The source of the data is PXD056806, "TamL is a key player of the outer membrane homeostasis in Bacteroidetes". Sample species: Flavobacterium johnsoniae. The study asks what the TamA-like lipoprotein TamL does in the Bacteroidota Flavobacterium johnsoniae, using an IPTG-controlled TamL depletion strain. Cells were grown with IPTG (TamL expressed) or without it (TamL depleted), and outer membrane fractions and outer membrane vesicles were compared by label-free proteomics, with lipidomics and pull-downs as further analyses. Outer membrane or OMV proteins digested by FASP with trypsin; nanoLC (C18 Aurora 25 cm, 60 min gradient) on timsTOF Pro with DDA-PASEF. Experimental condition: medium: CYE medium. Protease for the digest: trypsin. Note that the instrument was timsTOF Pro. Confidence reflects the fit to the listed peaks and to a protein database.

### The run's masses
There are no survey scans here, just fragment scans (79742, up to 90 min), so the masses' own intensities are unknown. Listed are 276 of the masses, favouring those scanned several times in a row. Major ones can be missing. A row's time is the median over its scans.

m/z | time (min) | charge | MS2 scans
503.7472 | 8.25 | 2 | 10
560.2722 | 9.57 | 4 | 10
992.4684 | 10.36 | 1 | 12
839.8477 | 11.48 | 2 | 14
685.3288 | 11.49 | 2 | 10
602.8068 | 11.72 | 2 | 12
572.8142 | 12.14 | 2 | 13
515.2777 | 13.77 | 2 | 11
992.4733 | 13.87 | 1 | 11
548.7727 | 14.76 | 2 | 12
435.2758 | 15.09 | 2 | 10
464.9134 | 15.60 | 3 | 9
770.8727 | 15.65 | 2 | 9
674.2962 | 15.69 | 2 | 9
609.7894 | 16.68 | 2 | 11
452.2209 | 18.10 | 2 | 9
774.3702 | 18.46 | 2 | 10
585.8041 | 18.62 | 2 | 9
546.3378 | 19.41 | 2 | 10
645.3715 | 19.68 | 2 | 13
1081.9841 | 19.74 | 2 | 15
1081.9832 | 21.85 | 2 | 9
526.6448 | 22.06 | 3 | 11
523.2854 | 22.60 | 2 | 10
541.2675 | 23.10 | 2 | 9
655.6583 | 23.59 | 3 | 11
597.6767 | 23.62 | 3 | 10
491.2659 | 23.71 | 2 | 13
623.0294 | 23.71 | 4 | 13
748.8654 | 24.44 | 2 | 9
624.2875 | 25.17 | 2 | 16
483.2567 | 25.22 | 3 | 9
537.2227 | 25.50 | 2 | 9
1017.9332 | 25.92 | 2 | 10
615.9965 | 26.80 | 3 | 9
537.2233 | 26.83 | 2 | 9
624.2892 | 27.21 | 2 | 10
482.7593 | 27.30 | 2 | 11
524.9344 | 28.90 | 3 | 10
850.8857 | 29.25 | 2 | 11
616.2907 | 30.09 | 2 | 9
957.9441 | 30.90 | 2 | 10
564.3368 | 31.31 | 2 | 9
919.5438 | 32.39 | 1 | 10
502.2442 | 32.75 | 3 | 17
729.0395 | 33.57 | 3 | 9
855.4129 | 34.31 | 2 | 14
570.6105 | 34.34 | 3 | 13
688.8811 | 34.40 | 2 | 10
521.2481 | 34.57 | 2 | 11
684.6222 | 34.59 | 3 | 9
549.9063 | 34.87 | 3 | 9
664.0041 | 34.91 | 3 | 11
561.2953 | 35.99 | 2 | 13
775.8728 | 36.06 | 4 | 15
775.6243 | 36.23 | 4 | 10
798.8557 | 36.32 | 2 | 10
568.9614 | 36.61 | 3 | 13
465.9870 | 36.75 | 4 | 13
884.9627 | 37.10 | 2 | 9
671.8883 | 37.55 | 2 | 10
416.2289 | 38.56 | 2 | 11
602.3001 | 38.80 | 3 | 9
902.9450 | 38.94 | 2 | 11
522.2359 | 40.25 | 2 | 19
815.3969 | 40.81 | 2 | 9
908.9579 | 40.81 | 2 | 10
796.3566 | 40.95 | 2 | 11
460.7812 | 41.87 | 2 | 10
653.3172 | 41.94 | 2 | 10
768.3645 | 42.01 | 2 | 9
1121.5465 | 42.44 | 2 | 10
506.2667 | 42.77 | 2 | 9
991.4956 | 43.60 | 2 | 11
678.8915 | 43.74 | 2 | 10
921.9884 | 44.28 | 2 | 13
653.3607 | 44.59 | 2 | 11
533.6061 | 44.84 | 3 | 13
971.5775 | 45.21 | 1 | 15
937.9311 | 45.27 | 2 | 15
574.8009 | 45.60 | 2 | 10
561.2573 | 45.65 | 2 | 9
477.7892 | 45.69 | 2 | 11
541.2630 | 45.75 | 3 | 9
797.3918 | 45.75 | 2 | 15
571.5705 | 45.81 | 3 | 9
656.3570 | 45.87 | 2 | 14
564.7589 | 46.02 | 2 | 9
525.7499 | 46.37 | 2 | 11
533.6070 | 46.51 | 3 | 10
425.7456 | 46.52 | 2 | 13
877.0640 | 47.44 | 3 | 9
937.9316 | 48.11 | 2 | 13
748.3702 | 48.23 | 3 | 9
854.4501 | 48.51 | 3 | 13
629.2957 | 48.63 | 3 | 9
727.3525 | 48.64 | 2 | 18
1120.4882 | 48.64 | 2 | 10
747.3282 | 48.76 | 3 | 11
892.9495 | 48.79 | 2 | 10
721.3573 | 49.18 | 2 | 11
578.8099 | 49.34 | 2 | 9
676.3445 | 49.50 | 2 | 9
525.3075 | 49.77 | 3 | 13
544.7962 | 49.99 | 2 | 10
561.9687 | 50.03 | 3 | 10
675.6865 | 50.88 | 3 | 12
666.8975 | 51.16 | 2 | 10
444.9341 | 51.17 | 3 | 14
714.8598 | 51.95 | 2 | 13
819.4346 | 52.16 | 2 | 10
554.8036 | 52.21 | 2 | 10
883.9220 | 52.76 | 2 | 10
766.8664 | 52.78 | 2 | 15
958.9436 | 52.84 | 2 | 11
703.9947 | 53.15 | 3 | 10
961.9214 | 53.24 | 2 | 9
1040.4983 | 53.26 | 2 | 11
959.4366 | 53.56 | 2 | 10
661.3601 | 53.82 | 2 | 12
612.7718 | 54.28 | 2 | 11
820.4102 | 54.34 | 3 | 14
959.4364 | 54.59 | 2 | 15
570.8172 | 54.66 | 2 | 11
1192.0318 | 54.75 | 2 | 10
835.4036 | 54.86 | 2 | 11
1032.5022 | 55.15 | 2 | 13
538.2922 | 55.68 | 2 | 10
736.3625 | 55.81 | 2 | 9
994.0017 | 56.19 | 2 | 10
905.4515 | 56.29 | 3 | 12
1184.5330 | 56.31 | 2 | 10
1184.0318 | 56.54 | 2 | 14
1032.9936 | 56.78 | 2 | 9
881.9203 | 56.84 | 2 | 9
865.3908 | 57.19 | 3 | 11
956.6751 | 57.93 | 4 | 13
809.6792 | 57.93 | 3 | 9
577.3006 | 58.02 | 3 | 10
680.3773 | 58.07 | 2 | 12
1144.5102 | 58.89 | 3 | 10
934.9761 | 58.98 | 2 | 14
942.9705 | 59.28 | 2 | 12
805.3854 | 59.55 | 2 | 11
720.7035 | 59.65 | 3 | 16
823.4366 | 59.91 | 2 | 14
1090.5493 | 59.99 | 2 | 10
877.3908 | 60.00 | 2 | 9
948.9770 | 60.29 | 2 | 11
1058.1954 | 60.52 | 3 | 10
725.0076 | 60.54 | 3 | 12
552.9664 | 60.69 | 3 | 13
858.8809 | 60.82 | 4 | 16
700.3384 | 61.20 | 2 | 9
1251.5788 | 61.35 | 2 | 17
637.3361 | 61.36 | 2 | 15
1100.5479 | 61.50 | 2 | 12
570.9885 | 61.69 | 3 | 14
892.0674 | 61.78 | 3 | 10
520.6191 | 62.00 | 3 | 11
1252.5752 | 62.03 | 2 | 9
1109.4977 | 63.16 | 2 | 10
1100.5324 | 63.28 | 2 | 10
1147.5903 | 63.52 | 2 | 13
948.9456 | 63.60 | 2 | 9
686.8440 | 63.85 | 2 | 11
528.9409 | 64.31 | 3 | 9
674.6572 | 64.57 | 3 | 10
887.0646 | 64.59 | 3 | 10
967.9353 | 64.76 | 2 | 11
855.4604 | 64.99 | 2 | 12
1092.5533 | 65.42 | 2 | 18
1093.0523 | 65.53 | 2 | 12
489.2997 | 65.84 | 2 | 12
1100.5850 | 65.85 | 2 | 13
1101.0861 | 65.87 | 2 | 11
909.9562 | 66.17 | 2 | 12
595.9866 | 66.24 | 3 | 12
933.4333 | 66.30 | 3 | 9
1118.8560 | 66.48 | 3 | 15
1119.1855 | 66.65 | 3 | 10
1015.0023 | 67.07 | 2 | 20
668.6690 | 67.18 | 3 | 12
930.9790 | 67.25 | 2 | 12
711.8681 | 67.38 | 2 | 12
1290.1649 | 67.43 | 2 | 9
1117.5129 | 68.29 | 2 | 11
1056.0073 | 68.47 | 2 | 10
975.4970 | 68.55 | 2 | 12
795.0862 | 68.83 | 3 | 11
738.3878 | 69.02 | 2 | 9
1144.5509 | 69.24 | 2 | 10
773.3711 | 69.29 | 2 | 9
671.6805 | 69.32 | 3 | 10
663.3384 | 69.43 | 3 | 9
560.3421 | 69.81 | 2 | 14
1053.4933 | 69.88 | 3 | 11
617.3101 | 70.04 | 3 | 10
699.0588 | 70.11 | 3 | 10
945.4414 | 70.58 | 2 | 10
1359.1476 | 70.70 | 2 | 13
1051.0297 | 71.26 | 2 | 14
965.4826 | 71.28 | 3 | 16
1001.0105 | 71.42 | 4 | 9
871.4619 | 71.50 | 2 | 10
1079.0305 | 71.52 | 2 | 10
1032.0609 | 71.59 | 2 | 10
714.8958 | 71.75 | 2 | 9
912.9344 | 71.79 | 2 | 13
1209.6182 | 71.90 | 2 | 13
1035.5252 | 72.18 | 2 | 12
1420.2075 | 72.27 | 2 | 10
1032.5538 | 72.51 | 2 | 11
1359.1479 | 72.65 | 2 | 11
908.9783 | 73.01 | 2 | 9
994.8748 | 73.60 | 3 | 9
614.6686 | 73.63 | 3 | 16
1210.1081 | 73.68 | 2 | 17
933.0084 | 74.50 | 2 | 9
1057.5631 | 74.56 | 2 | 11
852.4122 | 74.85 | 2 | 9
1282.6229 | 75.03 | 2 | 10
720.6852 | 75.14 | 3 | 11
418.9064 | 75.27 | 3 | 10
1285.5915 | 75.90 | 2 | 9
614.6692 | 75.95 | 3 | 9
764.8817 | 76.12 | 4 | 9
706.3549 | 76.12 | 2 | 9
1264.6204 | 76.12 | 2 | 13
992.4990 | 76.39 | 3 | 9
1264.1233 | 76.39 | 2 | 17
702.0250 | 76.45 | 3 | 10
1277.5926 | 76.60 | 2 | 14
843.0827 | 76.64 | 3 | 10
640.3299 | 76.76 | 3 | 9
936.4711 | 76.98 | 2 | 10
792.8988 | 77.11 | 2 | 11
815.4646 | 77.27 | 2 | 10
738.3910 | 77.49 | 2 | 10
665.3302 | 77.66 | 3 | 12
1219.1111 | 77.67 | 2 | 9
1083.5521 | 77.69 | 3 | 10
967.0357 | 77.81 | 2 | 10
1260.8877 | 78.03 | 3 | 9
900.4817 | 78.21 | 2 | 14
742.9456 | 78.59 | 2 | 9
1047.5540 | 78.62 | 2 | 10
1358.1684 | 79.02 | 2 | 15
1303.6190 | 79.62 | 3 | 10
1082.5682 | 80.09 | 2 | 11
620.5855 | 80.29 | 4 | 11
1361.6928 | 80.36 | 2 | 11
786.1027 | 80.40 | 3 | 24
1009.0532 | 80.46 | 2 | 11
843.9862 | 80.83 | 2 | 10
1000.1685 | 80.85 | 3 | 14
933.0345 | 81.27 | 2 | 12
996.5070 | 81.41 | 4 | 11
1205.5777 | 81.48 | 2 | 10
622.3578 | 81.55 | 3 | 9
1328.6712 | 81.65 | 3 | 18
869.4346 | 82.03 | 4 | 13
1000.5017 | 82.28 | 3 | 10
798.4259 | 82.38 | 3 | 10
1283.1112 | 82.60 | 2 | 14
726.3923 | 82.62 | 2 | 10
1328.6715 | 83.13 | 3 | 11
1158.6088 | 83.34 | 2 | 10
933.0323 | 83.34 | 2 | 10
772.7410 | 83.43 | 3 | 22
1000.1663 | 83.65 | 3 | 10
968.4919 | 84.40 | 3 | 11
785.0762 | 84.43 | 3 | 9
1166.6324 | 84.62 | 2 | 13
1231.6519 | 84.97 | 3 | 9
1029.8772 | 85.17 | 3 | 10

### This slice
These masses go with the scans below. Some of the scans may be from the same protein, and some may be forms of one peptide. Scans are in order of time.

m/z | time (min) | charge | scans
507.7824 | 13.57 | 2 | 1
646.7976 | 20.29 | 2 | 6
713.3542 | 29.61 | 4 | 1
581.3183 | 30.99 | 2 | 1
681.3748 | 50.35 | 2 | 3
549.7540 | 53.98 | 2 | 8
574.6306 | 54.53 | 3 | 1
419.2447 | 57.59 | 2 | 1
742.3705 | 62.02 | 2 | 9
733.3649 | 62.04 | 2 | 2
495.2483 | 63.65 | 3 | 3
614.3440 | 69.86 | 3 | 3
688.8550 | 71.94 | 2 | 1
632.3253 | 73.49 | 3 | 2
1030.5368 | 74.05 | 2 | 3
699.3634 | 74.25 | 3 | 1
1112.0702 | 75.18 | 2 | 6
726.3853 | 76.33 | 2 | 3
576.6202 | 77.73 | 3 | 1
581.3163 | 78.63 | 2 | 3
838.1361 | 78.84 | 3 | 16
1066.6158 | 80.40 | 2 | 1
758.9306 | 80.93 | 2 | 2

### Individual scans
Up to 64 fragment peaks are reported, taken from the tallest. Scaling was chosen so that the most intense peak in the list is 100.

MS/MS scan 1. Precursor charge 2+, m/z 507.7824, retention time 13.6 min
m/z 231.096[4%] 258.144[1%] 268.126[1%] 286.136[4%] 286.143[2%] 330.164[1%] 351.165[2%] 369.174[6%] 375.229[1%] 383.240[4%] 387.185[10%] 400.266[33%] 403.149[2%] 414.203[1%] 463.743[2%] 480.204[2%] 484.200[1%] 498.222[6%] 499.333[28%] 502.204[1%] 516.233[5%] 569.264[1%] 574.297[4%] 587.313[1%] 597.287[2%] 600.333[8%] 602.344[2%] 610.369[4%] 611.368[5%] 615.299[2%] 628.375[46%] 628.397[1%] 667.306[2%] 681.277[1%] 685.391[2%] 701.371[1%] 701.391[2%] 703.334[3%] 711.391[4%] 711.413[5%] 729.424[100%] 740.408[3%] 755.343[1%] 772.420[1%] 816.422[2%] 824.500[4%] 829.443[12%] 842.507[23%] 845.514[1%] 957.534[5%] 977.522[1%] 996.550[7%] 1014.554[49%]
Ions assigned: 231.096 (int TE) | 258.144 (a3) | 268.126 (b3-H2O) | 286.143 (b3) | 330.164 (int DIT) | 369.174 (b4-H2O) | 383.240 (y3-NH3) | 387.185 (b4) | 400.266 (y3) | 498.222 (b5-H2O) | 499.333 (y4) | 516.233 (b5) | 597.287 (b6-H2O) | 610.369 (y5-H2O) | 615.299 (b6) | 628.375 (y5) | 711.413 (y6-H2O) | 729.424 (y6) | 824.500 (y7-H2O) | 842.507 (y7) | 957.534 (y8) | 1014.554 (parent)
Best match: GDITEVPKR
Confidence: 0.99

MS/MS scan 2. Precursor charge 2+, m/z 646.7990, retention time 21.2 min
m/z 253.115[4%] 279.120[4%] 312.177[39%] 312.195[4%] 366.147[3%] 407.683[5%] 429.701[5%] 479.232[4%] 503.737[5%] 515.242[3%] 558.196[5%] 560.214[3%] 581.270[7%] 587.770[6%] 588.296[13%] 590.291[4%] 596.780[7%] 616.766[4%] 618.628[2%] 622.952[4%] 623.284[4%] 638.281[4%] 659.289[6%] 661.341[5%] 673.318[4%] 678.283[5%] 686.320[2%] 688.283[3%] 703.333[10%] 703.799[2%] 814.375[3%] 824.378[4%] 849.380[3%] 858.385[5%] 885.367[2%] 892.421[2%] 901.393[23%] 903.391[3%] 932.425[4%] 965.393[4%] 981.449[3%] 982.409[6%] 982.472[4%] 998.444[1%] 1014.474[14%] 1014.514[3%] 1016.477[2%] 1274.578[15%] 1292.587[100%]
Ions assigned: 279.120 (b2) | 312.177 (y2) | 407.683 (y6++) | 479.232 (b4) | 581.270 (y9++) | 638.281 (parent-NH3++) | 659.289 (y5-H2O) | 703.333 (b6) | 814.375 (y6) | 901.393 (y7) | 1014.474 (y8) | 1292.587 (parent)
Best match: MFLSHSYDHR
Confidence: 0.99

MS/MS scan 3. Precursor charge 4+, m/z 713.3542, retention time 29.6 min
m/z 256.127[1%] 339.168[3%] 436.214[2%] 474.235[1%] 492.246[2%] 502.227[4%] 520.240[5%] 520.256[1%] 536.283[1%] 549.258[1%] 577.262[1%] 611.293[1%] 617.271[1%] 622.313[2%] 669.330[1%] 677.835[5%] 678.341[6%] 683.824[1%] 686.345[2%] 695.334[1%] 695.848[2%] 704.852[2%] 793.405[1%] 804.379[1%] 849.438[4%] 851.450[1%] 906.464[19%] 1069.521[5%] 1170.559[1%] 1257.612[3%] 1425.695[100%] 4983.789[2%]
Ions assigned: 704.852 (y11-NH3++) | 1170.559 (y19++) | 1425.695 (b13)
Best match: KGNNPDENVVVVC[Carbamidomethyl]NFTQVVRENYR
Confidence: 0.60
Apparently also in the isolation window: APSTYGGGLSVSSSR, 2+, precursor 713.35. Ions: 256.127 (b3) | 436.214 (y4) | 520.240 (b5) | 577.262 (b6) | 622.313 (y6) | 849.438 (y9) | 906.464 (y10) | 1069.521 (y11) | 1257.612 (y13)

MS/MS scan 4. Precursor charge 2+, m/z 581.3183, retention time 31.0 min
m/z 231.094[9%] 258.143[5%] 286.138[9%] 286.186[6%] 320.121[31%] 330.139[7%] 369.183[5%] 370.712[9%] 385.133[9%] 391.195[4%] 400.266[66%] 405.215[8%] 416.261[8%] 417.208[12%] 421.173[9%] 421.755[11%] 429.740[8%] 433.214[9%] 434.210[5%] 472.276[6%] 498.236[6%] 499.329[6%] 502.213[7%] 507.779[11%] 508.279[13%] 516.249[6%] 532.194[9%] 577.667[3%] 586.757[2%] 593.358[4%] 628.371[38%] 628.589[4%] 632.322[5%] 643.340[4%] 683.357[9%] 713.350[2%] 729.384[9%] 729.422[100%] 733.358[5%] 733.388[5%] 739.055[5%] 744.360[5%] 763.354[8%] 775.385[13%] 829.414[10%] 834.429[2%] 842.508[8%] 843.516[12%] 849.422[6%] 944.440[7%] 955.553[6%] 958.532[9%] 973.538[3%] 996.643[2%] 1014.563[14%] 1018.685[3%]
Against scan 1, the neutral mass is about 147.07 Da heavier. Shared peaks include scan 1's y3, y4, y5, y6 and y7. Shifted by that mass: that scan's b3 to 433.214 (b4 here).
Ions assigned: 231.094 (int TE) | 286.138 (int GDI) | 286.186 (y2-NH3) | 320.121 (b3) | 400.266 (y3) | 421.755 (y7++) | 433.214 (b4) | 499.329 (y4) | 507.779 (y9++) | 508.279 (y9++ M+1) | 516.249 (b5-H2O) | 628.371 (y5) | 729.422 (y6) | 744.360 (b7-H2O) | 842.508 (y7) | 1014.563 (y9)
Best match: FGDITEVPKR
Confidence: 0.99

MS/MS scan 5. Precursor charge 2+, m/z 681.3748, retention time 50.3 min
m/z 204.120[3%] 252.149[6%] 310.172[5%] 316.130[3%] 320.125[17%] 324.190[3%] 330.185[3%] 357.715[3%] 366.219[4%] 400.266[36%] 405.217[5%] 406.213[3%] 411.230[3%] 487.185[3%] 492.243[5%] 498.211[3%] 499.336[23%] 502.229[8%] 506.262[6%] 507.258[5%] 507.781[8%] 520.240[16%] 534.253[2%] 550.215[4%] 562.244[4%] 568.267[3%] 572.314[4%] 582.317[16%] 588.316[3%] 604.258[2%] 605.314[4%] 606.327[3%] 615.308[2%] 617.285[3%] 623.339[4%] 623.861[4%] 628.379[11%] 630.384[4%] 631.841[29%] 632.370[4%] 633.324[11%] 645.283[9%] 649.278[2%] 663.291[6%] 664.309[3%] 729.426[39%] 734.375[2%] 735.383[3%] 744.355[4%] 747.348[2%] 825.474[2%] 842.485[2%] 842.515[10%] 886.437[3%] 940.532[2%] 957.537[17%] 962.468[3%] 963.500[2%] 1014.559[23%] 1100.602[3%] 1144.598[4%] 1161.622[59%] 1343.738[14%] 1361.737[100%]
Against scan 4, the neutral mass is about 200.11 Da heavier. Shared peaks include scan 4's y3, y4, y5, y6, y7, y9 and y9++. Moved by the same mass: scan 4's b3 to 520.240 (b5 here), b4 to 633.324 (b6 here).
Ions assigned: 320.125 (int FGD) | 330.185 (b3-H2O) | 400.266 (y3) | 405.217 (b4) | 492.243 (a5) | 499.336 (y4) | 502.229 (b5-H2O) | 507.781 (y9++) | 520.240 (b5) | 572.314 (y10-H2O++) | 615.308 (b6-H2O) | 628.379 (y5) | 631.841 (y11++) | 633.324 (b6) | 729.426 (y6) | 734.375 (b7) | 825.474 (y7-NH3) | 842.515 (y7) | 957.537 (y8) | 1014.559 (y9) | 1144.598 (y10-NH3) | 1161.622 (y10) | 1361.737 (parent)
Best match: VTFGDITEVPKR
Confidence: 0.99

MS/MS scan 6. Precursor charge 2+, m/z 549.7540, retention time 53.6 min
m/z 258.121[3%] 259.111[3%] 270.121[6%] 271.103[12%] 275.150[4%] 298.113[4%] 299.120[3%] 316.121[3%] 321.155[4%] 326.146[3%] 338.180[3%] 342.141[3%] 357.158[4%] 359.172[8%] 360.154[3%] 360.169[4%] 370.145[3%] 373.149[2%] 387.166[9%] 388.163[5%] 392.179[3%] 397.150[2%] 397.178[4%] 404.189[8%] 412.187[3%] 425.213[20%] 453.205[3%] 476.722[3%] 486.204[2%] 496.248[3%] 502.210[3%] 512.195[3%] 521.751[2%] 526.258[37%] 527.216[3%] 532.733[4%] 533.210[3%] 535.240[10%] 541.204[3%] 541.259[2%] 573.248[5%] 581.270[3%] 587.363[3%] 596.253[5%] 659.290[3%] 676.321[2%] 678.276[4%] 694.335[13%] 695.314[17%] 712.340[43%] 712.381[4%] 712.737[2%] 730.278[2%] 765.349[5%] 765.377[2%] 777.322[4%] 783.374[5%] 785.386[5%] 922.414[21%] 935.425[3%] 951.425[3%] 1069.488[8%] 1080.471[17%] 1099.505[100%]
Ions assigned: 298.113 (b3-H2O) | 321.155 (y2-NH3) | 338.180 (y2) | 359.172 (a4) | 387.166 (b4) | 425.213 (y3) | 526.258 (y4) | 573.248 (b5) | 694.335 (y5-H2O) | 695.314 (y5-NH3) | 712.340 (y5) | 765.377 (y6-H2O) | 783.374 (y6)
Best match: GFE[Dehydrated]AWTSYR
Confidence: 0.85

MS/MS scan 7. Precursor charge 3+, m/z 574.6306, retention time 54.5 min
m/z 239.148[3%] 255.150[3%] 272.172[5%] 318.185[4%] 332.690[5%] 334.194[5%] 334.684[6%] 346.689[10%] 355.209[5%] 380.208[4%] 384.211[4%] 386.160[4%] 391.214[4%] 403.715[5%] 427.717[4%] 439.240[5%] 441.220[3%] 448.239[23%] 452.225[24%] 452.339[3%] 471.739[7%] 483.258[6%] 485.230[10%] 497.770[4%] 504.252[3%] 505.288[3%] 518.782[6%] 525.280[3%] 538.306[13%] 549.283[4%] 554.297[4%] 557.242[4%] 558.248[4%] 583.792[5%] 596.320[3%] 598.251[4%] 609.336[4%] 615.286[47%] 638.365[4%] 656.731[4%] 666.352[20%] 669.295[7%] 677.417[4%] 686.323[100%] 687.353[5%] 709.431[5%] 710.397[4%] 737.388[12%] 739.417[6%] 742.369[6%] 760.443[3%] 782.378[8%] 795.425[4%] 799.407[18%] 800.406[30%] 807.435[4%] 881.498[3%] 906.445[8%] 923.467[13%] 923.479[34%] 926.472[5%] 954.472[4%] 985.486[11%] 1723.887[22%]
Ions assigned: 239.148 (b2-H2O) | 452.225 (y3) | 518.782 (b9++) | 538.306 (b5) | 554.297 (b10++) | 598.251 (y4-NH3) | 615.286 (y4) | 666.352 (b6) | 669.295 (y5-NH3) | 686.323 (y5) | 737.388 (b7) | 782.378 (y6-NH3) | 799.407 (y6) | 906.445 (b8-NH3) | 923.479 (b8) | 985.486 (y7)
Best match: QKIGE[Dehydrated]QAWIAYYNR
Confidence: 0.75

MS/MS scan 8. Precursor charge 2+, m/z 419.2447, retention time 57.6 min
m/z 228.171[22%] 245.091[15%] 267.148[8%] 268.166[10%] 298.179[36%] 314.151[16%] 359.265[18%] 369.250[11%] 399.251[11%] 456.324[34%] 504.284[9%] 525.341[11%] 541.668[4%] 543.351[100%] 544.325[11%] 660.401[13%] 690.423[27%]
Ions assigned: 228.171 (y2-H2O) | 267.148 (a2) | 298.179 (int SPL) | 359.265 (y3) | 456.324 (y4) | 525.341 (y5-H2O) | 543.351 (y5) | 690.423 (y6)
Best match: FFSPLVK
Confidence: 0.99

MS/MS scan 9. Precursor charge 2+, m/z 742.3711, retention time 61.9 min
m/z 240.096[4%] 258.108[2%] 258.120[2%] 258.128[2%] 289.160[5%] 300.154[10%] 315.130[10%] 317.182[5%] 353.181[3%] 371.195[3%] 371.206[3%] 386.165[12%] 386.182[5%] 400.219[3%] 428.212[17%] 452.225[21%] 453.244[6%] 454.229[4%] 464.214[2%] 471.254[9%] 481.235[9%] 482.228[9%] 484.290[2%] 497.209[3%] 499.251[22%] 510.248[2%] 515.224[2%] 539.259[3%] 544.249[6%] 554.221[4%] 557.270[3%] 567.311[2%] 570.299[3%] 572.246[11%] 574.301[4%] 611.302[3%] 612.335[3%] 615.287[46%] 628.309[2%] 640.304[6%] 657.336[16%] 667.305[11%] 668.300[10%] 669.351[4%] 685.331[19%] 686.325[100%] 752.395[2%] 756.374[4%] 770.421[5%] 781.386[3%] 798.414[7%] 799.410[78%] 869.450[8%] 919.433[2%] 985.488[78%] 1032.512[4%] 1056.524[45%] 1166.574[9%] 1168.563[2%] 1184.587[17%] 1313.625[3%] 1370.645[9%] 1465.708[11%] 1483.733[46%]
Ions assigned: 240.096 (int EQ-H2O) | 258.108 (int EQ) | 289.160 (y2) | 300.154 (b3) | 315.130 (int GEQ) | 371.206 (int AWI) | 386.165 (int GEQA) | 386.182 (int QAW) | 400.219 (a4) | 428.212 (b4) | 452.225 (y3) | 471.254 (a5) | 481.235 (b5-H2O) | 482.228 (b5-NH3) | 499.251 (b5) | 515.224 (int EQAW) | 615.287 (y4) | 657.336 (a6) | 668.300 (b6-NH3) | 685.331 (b6) | 686.325 (y5) | 770.421 (a7) | 781.386 (b7-NH3) | 798.414 (b7) | 799.410 (y6) | 869.450 (b8) | 985.488 (y7) | 1032.512 (b9) | 1056.524 (y8) | 1184.587 (y9) | 1313.625 (y10) | 1370.645 (y11) | 1483.733 (parent)
Best match: IGEQAWIAYYNR
Confidence: 0.99

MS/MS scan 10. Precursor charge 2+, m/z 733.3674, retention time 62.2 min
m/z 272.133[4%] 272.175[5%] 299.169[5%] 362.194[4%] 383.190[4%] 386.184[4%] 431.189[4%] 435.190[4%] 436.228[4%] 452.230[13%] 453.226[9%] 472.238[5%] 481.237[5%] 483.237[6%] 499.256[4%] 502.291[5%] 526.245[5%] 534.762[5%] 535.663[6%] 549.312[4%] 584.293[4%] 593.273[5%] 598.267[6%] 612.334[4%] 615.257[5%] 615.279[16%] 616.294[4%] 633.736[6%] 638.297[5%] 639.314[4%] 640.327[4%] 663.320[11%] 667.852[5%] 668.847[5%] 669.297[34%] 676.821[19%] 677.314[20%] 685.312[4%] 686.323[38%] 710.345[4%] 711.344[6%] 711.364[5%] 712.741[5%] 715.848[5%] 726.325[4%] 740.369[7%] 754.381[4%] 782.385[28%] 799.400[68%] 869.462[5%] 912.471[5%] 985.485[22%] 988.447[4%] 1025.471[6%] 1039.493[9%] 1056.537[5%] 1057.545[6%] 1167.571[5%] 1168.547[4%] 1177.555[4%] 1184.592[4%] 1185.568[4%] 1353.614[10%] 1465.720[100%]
Against scan 9, the neutral mass is about 18.01 Da lighter. Recurring here: scan 9's y3, y4, y5, y6, y7, y8 and y9. Moved by the same mass: scan 9's b5 to 481.237.
Ions assigned: 272.133 (y2-NH3) | 435.190 (y3-NH3) | 452.230 (y3) | 481.237 (b5) | 584.293 (y9-NH3++) | 598.267 (y4-NH3) | 615.279 (y4) | 639.314 (y10-H2O++) | 669.297 (y5-NH3) | 676.821 (y11++) | 686.323 (y5) | 782.385 (y6-NH3) | 799.400 (y6) | 985.485 (y7) | 1039.493 (y8-NH3) | 1056.537 (y8) | 1057.545 (y8 M+1) | 1167.571 (y9-NH3) | 1177.555 (b10) | 1184.592 (y9) | 1465.720 (parent)
Best match: IGE[Dehydrated]QAWIAYYNR
Confidence: 0.85

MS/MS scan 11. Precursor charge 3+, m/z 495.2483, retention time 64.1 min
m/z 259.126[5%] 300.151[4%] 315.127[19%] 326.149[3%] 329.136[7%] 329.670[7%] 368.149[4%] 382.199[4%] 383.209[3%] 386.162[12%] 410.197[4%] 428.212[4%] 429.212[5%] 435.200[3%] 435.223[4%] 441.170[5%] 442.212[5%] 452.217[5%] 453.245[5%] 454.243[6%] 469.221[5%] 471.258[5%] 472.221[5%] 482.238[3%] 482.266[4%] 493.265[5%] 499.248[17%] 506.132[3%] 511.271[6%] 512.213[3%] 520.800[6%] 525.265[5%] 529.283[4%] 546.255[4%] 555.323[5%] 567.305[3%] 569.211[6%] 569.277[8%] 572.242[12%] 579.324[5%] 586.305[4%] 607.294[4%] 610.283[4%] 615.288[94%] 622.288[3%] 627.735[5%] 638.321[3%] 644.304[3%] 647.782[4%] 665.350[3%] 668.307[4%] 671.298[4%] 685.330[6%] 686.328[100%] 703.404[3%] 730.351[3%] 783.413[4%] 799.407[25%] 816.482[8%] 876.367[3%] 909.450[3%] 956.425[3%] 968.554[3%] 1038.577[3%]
Same neutral mass as scan 9, at another charge, but 2 min later. The peaks in common include scan 9's b3, b4, b5, b6, y3, y4, y5 and y6.
Ions assigned: 300.151 (b3) | 315.127 (int GEQ) | 386.162 (int GEQA) | 410.197 (b4-H2O) | 428.212 (b4) | 435.200 (y3-NH3) | 452.217 (y3) | 471.258 (a5) | 499.248 (b5) | 512.213 (int AYYN) | 615.288 (y4) | 668.307 (b6-NH3) | 685.330 (b6) | 686.328 (y5) | 799.407 (y6)
Best match: IGEQAWIAYYNR
Confidence: 0.99

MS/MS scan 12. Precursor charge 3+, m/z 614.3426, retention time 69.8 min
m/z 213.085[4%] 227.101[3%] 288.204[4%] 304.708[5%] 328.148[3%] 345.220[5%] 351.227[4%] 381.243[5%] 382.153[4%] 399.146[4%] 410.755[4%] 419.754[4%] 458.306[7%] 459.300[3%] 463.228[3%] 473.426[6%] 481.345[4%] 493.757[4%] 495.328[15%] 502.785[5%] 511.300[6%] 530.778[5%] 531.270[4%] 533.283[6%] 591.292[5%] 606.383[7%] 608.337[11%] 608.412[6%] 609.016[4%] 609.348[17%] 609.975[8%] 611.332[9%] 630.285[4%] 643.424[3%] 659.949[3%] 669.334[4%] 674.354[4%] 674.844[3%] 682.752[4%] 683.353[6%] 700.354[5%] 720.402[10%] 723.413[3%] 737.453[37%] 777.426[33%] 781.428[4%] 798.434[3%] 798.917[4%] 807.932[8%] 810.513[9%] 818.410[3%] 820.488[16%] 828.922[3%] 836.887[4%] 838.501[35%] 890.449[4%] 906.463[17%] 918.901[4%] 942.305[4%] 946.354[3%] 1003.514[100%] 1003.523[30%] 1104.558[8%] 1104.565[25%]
Ions assigned: 227.101 (int PE) | 288.204 (y2) | 304.708 (b6++) | 328.148 (int ETP) | 345.220 (y3) | 410.755 (b8-H2O++) | 419.754 (b8++) | 458.306 (y4) | 495.328 (b5) | 608.337 (parent-H2O+++) | 608.412 (b6) | 683.353 (b13-H2O++) | 720.402 (y6) | 737.453 (b7) | 777.426 (y7) | 798.434 (y15-H2O++) | 798.917 (y15-NH3++) | 820.488 (b8-H2O) | 838.501 (b8) | 906.463 (y8) | 1003.523 (y9) | 1104.565 (y10)
Best match: KVPAVIETPEGDFIGIR
Confidence: 0.99

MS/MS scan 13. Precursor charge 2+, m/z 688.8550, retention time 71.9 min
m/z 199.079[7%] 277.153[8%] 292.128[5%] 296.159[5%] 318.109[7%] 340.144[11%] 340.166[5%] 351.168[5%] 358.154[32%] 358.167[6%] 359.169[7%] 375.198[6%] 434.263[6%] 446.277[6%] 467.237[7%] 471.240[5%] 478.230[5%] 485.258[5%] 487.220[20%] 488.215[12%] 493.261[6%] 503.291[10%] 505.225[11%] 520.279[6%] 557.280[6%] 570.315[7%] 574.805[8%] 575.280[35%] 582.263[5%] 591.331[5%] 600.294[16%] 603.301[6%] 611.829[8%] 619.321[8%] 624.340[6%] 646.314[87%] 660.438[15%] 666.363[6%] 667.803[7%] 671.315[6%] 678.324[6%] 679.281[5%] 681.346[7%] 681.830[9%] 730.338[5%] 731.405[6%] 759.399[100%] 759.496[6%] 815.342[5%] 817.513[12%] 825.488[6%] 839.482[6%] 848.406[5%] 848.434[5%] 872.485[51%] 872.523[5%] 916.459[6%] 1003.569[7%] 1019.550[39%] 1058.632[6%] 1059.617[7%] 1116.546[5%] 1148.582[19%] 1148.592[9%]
Ions assigned: 340.144 (b3-H2O) | 358.167 (b3) | 375.198 (y3) | 487.220 (b4-H2O) | 505.225 (b4) | 574.805 (y10++) | 575.280 (y5) | 600.294 (b5-H2O) | 624.340 (y11++) | 646.314 (y6) | 731.405 (b6) | 759.399 (y7) | 872.485 (y8) | 1019.550 (y9) | 1148.592 (y10)
Best match: EVEFLLAEAAER
Confidence: 0.99

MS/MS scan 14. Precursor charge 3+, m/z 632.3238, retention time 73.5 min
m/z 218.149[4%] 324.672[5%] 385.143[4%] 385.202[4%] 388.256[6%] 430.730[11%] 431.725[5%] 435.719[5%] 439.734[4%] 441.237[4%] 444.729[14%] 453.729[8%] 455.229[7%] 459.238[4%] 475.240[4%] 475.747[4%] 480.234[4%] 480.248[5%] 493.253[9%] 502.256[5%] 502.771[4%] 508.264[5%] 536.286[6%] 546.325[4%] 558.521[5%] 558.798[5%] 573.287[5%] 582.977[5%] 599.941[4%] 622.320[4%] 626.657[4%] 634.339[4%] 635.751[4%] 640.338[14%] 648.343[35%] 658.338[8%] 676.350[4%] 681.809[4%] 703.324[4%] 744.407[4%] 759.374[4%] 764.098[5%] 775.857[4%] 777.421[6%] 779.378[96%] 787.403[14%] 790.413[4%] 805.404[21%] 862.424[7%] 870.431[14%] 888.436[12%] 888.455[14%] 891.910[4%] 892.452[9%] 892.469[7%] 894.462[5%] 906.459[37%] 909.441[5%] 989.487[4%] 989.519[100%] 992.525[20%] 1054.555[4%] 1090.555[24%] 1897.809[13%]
Ions assigned: 218.149 (y2) | 324.672 (y6++) | 388.256 (y4) | 444.729 (b8-H2O++) | 453.729 (b8++) | 493.253 (b9-H2O++) | 502.256 (b9++) | 558.798 (b10++) | 626.657 (parent-NH3+++) | 640.338 (b6-H2O) | 648.343 (y6) | 658.338 (b6) | 779.378 (y7) | 787.403 (b7-H2O) | 805.404 (b7) | 888.455 (b8-H2O) | 892.469 (y8) | 906.459 (b8) | 989.519 (y9) | 1090.555 (y10)
Best match: EGEKLTFTPIMMEAVAK
Confidence: 0.99

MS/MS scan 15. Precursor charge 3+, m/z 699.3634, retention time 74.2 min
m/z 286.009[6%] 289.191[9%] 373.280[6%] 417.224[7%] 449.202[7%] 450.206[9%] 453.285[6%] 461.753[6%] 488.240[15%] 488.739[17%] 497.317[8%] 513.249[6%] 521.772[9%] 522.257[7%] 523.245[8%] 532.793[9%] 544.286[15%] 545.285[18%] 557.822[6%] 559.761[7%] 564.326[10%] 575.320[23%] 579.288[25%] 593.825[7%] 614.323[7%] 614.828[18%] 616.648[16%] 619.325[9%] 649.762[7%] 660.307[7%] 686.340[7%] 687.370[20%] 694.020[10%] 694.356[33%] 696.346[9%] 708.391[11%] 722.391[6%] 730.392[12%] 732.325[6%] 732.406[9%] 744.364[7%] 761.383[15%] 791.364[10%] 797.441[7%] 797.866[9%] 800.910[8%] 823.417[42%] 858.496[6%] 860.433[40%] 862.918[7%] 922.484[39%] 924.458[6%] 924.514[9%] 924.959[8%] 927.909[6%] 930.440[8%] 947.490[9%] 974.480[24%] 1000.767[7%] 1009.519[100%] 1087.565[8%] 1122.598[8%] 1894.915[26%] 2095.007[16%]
Ions assigned: 373.280 (y3) | 449.202 (int GDYI) | 461.753 (y8++) | 513.249 (int PGMNI) | 544.286 (b10++) | 575.320 (b5) | 579.288 (b11-NH3++) | 686.340 (b13-NH3++) | 708.391 (y6) | 761.383 (y14++) | 823.417 (y7) | 860.433 (b8) | 922.484 (y8) | 974.480 (b9) | 1009.519 (y9) | 1087.565 (b10) | 1122.598 (y10) | 1894.915 (y17-NH3)
Best match: ALKDFPGMNISVDGDYIIK
Confidence: 0.90

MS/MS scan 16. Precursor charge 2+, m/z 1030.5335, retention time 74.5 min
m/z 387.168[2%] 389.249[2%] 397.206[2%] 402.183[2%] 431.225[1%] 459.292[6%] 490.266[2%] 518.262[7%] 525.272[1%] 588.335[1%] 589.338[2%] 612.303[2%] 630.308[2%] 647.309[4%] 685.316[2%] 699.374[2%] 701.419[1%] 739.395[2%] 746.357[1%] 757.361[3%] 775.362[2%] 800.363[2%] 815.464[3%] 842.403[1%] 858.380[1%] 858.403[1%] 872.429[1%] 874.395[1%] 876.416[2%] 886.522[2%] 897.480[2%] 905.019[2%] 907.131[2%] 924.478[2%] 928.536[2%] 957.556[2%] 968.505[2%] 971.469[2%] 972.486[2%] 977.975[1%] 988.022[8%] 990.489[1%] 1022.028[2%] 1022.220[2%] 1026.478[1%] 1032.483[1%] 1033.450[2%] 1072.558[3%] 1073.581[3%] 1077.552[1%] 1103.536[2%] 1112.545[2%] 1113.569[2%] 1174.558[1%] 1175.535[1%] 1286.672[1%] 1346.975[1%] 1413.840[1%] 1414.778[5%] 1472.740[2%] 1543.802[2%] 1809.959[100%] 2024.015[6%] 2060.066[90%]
Ions assigned: 387.168 (b4-H2O) | 397.206 (int PGIE) | 431.225 (int YPGI) | 459.292 (y5) | 490.266 (a5) | 518.262 (b5) | 588.335 (y6) | 647.309 (b6) | 701.419 (y7) | 775.362 (b7) | 815.464 (y8) | 858.403 (b8-H2O) | 876.416 (b8) | 1022.028 (parent-NH3++) | 1103.536 (b10) | 1472.740 (b14) | 1809.959 (y18) | 2060.066 (parent)
Best match: SYPGIEQTLNAANLEAAVAK
Confidence: 0.99

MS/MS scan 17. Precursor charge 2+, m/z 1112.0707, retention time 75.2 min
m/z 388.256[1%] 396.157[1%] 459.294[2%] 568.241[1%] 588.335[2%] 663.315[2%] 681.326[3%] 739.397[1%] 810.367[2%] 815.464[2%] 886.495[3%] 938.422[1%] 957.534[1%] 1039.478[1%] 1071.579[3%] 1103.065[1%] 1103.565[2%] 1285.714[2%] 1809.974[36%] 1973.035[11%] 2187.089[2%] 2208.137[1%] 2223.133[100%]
Relative to scan 16, the neutral mass is about 163.07 Da heavier. Recurring here: scan 16's y5, y6, y8 and y18. Shifted by that mass: that scan's b5 to 681.326 (b6 here), b6 to 810.367 (b7 here), b7 to 938.422 (b8 here), b8 to 1039.478 (b9 here).
Ions assigned: 388.256 (y4) | 396.157 (b3-H2O) | 459.294 (y5) | 568.241 (b5) | 588.335 (y6) | 663.315 (b6-H2O) | 681.326 (b6) | 810.367 (b7) | 815.464 (y8) | 886.495 (y9) | 938.422 (b8) | 957.534 (y10) | 1039.478 (b9) | 1071.579 (y11) | 1103.065 (parent-H2O++) | 1103.565 (parent-NH3++) | 1285.714 (y13) | 1809.974 (y18) | 1973.035 (y19) | 2223.133 (parent)
Best match: YSYPGIEQTLNAANLEAAVAK
Confidence: 0.99

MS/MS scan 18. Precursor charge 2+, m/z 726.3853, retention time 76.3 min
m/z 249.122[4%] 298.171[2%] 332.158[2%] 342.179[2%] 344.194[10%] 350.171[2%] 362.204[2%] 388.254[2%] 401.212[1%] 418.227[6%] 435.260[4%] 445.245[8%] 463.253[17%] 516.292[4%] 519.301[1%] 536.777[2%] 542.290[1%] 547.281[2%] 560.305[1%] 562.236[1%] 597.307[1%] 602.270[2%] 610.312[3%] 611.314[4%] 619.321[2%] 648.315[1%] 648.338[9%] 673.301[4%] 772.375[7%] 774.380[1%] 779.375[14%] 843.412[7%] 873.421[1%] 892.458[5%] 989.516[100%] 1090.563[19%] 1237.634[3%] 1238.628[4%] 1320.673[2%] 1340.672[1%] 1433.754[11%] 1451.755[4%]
Against scan 14, this peptide measures about 443.19 Da lighter. The peaks in common include that scan's y4, y6, y7, y8, y9 and y10. Moved by the same mass: scan 14's b7 to 362.204 (b3 here), b8 to 463.253 (b4 here).
Ions assigned: 249.122 (int TF) | 332.158 (int TFT-H2O) | 344.194 (b3-H2O) | 350.171 (int TFT) | 362.204 (b3) | 388.254 (y4) | 435.260 (a4) | 445.245 (b4-H2O) | 463.253 (b4) | 536.777 (y10-H2O++) | 542.290 (b5-H2O) | 560.305 (b5) | 602.270 (int PIMME) | 610.312 (y11-H2O++) | 619.321 (y11++) | 648.338 (y6) | 673.301 (int PIMMEA) | 779.375 (y7) | 892.458 (y8) | 989.516 (y9) | 1090.563 (y10) | 1237.634 (y11) | 1238.628 (y11 M+1) | 1320.673 (y12-H2O) | 1451.755 (parent)
Best match: LTFTPIMMEAVAK
Confidence: 0.99

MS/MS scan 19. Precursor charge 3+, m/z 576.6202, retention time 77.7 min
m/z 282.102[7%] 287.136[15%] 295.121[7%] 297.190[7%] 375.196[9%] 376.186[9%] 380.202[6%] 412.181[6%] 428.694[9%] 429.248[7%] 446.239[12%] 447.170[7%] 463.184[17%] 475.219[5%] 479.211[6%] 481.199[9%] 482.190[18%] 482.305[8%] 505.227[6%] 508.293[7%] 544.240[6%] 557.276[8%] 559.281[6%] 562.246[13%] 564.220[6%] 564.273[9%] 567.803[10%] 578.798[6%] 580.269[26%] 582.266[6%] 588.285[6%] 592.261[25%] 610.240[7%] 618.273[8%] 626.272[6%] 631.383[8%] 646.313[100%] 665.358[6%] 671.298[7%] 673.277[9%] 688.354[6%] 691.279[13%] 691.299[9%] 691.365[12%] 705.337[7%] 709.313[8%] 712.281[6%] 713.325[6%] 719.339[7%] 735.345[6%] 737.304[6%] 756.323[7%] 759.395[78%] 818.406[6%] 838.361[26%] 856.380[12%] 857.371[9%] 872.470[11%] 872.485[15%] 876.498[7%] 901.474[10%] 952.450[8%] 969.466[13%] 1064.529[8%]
Compared with scan 13, the neutral mass is about 351.14 Da heavier. Recurring here: scan 13's y3, y6, y7 and y8. Shifted by that mass: scan 13's b3 to 709.313 (b6 here), b4 to 856.380 (b7 here).
Ions assigned: 287.136 (y2-NH3) | 375.196 (y3) | 376.186 (int VEF) | 380.202 (y7++) | 446.239 (y4) | 463.184 (b4-H2O) | 481.199 (b4) | 557.276 (y5-H2O) | 562.246 (b5-H2O) | 580.269 (b5) | 646.313 (y6) | 691.299 (b6-H2O) | 709.313 (b6) | 759.395 (y7) | 838.361 (b7-H2O) | 856.380 (b7) | 872.485 (y8) | 969.466 (b8) | 1064.529 (b9-H2O)
Best match: TYSEVEFLLAEAAER
Confidence: 0.99

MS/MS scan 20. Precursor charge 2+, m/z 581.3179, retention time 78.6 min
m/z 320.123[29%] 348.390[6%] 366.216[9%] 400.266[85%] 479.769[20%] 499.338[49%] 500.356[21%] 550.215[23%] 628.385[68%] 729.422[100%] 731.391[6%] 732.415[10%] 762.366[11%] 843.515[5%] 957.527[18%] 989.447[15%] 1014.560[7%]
Same precursor as scan 4, but 48 min later. The peaks in common include that scan's b3, y3, y4, y5, y6 and y9.
Ions assigned: 320.123 (b3) | 400.266 (y3) | 499.338 (y4) | 628.385 (y5) | 729.422 (y6) | 762.366 (b7) | 957.527 (y8) | 1014.560 (y9)
Best match: FGDITEVPKR
Confidence: 0.99

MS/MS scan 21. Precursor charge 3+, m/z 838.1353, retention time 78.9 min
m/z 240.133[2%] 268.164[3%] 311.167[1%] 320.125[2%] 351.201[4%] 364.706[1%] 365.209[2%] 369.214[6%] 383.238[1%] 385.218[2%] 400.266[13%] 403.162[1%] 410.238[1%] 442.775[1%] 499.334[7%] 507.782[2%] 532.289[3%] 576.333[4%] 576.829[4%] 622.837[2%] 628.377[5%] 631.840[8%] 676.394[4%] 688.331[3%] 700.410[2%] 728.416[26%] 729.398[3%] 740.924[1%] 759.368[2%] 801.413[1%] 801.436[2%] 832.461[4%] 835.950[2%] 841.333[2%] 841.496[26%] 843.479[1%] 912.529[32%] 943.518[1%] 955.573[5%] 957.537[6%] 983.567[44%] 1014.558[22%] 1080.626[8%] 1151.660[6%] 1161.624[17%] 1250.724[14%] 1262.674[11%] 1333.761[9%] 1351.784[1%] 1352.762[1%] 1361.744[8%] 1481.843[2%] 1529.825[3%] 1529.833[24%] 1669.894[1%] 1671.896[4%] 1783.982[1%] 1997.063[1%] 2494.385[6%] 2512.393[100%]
Against scan 5, the neutral mass is about 1150.65 Da heavier. Recurring here: scan 5's y3, y4, y5, y8, y9, y9++, y10 and y11++. Shifted by that mass: scan 5's b6 to 1783.982 (b17 here).
Ions assigned: 240.133 (int AAP) | 268.164 (int PAV) | 320.125 (int FGD) | 364.706 (b6++) | 369.214 (int PAVT) | 383.238 (y3-NH3) | 385.218 (b3) | 400.266 (y3) | 499.334 (y4) | 507.782 (y9++) | 532.289 (b4) | 576.333 (b11++) | 576.829 (b11++ M+1) | 622.837 (y11-H2O++) | 628.377 (y5) | 631.840 (y11++) | 676.394 (b13++) | 740.924 (b14-H2O++) | 832.461 (parent-NH3+++) | 835.950 (b16++) | 841.496 (b7) | 912.529 (b8) | 955.573 (a9) | 957.537 (y8) | 983.567 (b9) | 1014.558 (y9) | 1080.626 (b10) | 1151.660 (b11) | 1161.624 (y10) | 1250.724 (b12) | 1262.674 (y11) | 1333.761 (b13-H2O) | 1351.784 (b13) | 1361.744 (y12) | 1529.833 (y14) | 1671.896 (y16) | 1783.982 (b17) | 2512.393 (parent)
Best match: RLDFPVLAAPAVTFGDITEVPKR
Confidence: 0.99

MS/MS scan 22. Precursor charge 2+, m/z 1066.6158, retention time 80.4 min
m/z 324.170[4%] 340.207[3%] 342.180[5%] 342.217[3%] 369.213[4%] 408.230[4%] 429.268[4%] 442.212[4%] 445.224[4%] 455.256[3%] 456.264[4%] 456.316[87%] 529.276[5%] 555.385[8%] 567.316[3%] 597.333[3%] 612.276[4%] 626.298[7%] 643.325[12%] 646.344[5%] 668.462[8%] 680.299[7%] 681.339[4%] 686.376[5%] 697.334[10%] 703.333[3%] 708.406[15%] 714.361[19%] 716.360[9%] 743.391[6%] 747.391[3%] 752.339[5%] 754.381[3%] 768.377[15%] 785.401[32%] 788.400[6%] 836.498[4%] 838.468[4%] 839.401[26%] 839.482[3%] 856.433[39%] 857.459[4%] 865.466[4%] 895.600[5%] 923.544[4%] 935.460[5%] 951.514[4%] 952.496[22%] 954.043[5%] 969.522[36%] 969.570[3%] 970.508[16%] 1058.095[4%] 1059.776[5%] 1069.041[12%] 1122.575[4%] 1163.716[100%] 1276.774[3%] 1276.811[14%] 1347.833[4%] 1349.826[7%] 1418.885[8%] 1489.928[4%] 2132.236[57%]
Ions assigned: 324.170 (b3-H2O) | 342.180 (b3) | 455.256 (b4) | 456.316 (y4) | 555.385 (y5) | 626.298 (b6-NH3) | 643.325 (b6) | 668.462 (y6) | 697.334 (b7-NH3) | 714.361 (b7) | 768.377 (b8-NH3) | 785.401 (b8) | 839.401 (b9-NH3) | 839.482 (y17++) | 856.433 (b9) | 895.600 (y8) | 951.514 (b10-H2O) | 952.496 (b10-NH3) | 969.522 (b10) | 1058.095 (parent-NH3++) | 1163.716 (y11) | 1276.811 (y12) | 1347.833 (y13) | 1418.885 (y14) | 1489.928 (y15) | 2132.236 (parent)
Best match: NINLGMAAALPNGNLIVPVIK
Confidence: 0.99

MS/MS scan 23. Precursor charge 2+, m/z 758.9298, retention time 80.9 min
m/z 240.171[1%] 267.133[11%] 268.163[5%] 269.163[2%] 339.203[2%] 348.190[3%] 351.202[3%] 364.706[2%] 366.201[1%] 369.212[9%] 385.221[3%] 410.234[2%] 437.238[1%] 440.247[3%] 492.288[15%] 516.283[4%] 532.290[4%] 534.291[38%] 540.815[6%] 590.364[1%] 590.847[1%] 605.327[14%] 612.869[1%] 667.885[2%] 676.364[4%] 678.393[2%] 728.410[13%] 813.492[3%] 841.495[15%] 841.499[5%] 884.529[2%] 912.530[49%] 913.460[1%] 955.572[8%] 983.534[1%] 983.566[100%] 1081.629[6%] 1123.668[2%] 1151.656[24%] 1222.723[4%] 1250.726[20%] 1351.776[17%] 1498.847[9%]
Relative to scan 21, the neutral mass is about 995.54 Da lighter. The peaks in common include scan 21's b3, b4, b7, b8, b9, b11, b12 and b13. Moved by the same mass: that scan's y11 to 267.133 (y2 here), y12 to 366.201 (y3 here), y14 to 534.291 (y5 here), y16 to 676.364 (y7 here).
Ions assigned: 267.133 (y2) | 339.203 (int APAV) | 348.190 (y3-H2O) | 366.201 (y3) | 369.212 (int PAVT) | 385.221 (b3) | 437.238 (y4) | 492.288 (b9++) | 516.283 (y5-H2O) | 532.290 (b4) | 534.291 (y5) | 540.815 (b10++) | 605.327 (y6) | 667.885 (b13-NH3++) | 676.364 (y7) | 728.410 (b6) | 813.492 (a7) | 841.495 (b7) | 884.529 (a8) | 912.530 (b8) | 955.572 (a9) | 983.566 (b9) | 1123.668 (a11) | 1151.656 (b11) | 1222.723 (a12) | 1250.726 (b12) | 1351.776 (b13)
Best match: RLDFPVLAAPAVTF
Confidence: 0.99

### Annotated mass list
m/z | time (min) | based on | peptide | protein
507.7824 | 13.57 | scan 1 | GDITEVPKR | RagB/SusD domain protein (A5FMX2)
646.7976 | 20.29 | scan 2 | MFLSHSYDHR | Dihydrolipoamide acetyltransferase component of pyruvate dehydrogenase complex (A5F9X8)
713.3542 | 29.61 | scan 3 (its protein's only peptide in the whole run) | KGNNPDENVVVVC[Carbamidomethyl]NFTQVVRENYR (uncertain) | glgB, if the peptide is right (rests on one peptide)
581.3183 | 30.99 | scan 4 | FGDITEVPKR | RagB/SusD domain protein (A5FMX2)
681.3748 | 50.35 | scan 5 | VTFGDITEVPKR | RagB/SusD domain protein (A5FMX2)
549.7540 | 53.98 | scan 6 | GFE[Dehydrated]AWTSYR | RagB/SusD domain protein (A5FMX2)
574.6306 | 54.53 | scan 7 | QKIGE[Dehydrated]QAWIAYYNR (uncertain) | RagB/SusD domain protein (A5FMX2), if the peptide is right
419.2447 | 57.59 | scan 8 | FFSPLVK | Dihydrolipoamide acetyltransferase component of pyruvate dehydrogenase complex (A5F9X8)
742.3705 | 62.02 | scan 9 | IGEQAWIAYYNR | RagB/SusD domain protein (A5FMX2)
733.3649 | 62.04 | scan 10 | IGE[Dehydrated]QAWIAYYNR | RagB/SusD domain protein (A5FMX2)
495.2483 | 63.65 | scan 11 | IGEQAWIAYYNR | RagB/SusD domain protein (A5FMX2)
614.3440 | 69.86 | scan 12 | KVPAVIETPEGDFIGIR | Dihydrolipoamide acetyltransferase component of pyruvate dehydrogenase complex (A5F9X8)
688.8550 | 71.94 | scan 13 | EVEFLLAEAAER | RagB/SusD domain protein (A5FMX2)
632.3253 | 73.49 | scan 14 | EGEKLTFTPIMMEAVAK | Dihydrolipoamide acetyltransferase component of pyruvate dehydrogenase complex (A5F9X8)
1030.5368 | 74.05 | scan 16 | SYPGIEQTLNAANLEAAVAK | RagB/SusD domain protein (A5FMX2)
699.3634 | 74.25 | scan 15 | ALKDFPGMNISVDGDYIIK | Dihydrolipoamide acetyltransferase component of pyruvate dehydrogenase complex (A5F9X8)
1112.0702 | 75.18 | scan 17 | YSYPGIEQTLNAANLEAAVAK | RagB/SusD domain protein (A5FMX2)
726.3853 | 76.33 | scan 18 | LTFTPIMMEAVAK | Dihydrolipoamide acetyltransferase component of pyruvate dehydrogenase complex (A5F9X8)
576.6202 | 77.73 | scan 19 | TYSEVEFLLAEAAER | RagB/SusD domain protein (A5FMX2)
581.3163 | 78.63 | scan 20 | FGDITEVPKR | RagB/SusD domain protein (A5FMX2)
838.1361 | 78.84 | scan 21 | RLDFPVLAAPAVTFGDITEVPKR | RagB/SusD domain protein (A5FMX2)
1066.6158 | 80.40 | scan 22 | NINLGMAAALPNGNLIVPVIK | Dihydrolipoamide acetyltransferase component of pyruvate dehydrogenase complex (A5F9X8)
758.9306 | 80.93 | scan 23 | RLDFPVLAAPAVTF | RagB/SusD domain protein (A5FMX2)

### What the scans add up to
- Scans 1, 4, 5, 6, 9, 10, 11, 13, 16, 17, 19, 20, 21 and 23: 11 peptides of RagB/SusD domain protein (Fjoh_0404, A5FMX2). These scans cover residues 343-357 and 409-473 of its 488 residues. Scan 7 may belong here too.
- Scans 2, 8, 12, 14, 15, 18 and 22: 7 peptides of Dihydrolipoamide acetyltransferase component of pyruvate dehydrogenase complex (Fjoh_4988, A5F9X8). These scans cover residues 125-131, 270-305, 308-328, 396-412 and 415-424 of its 451 residues.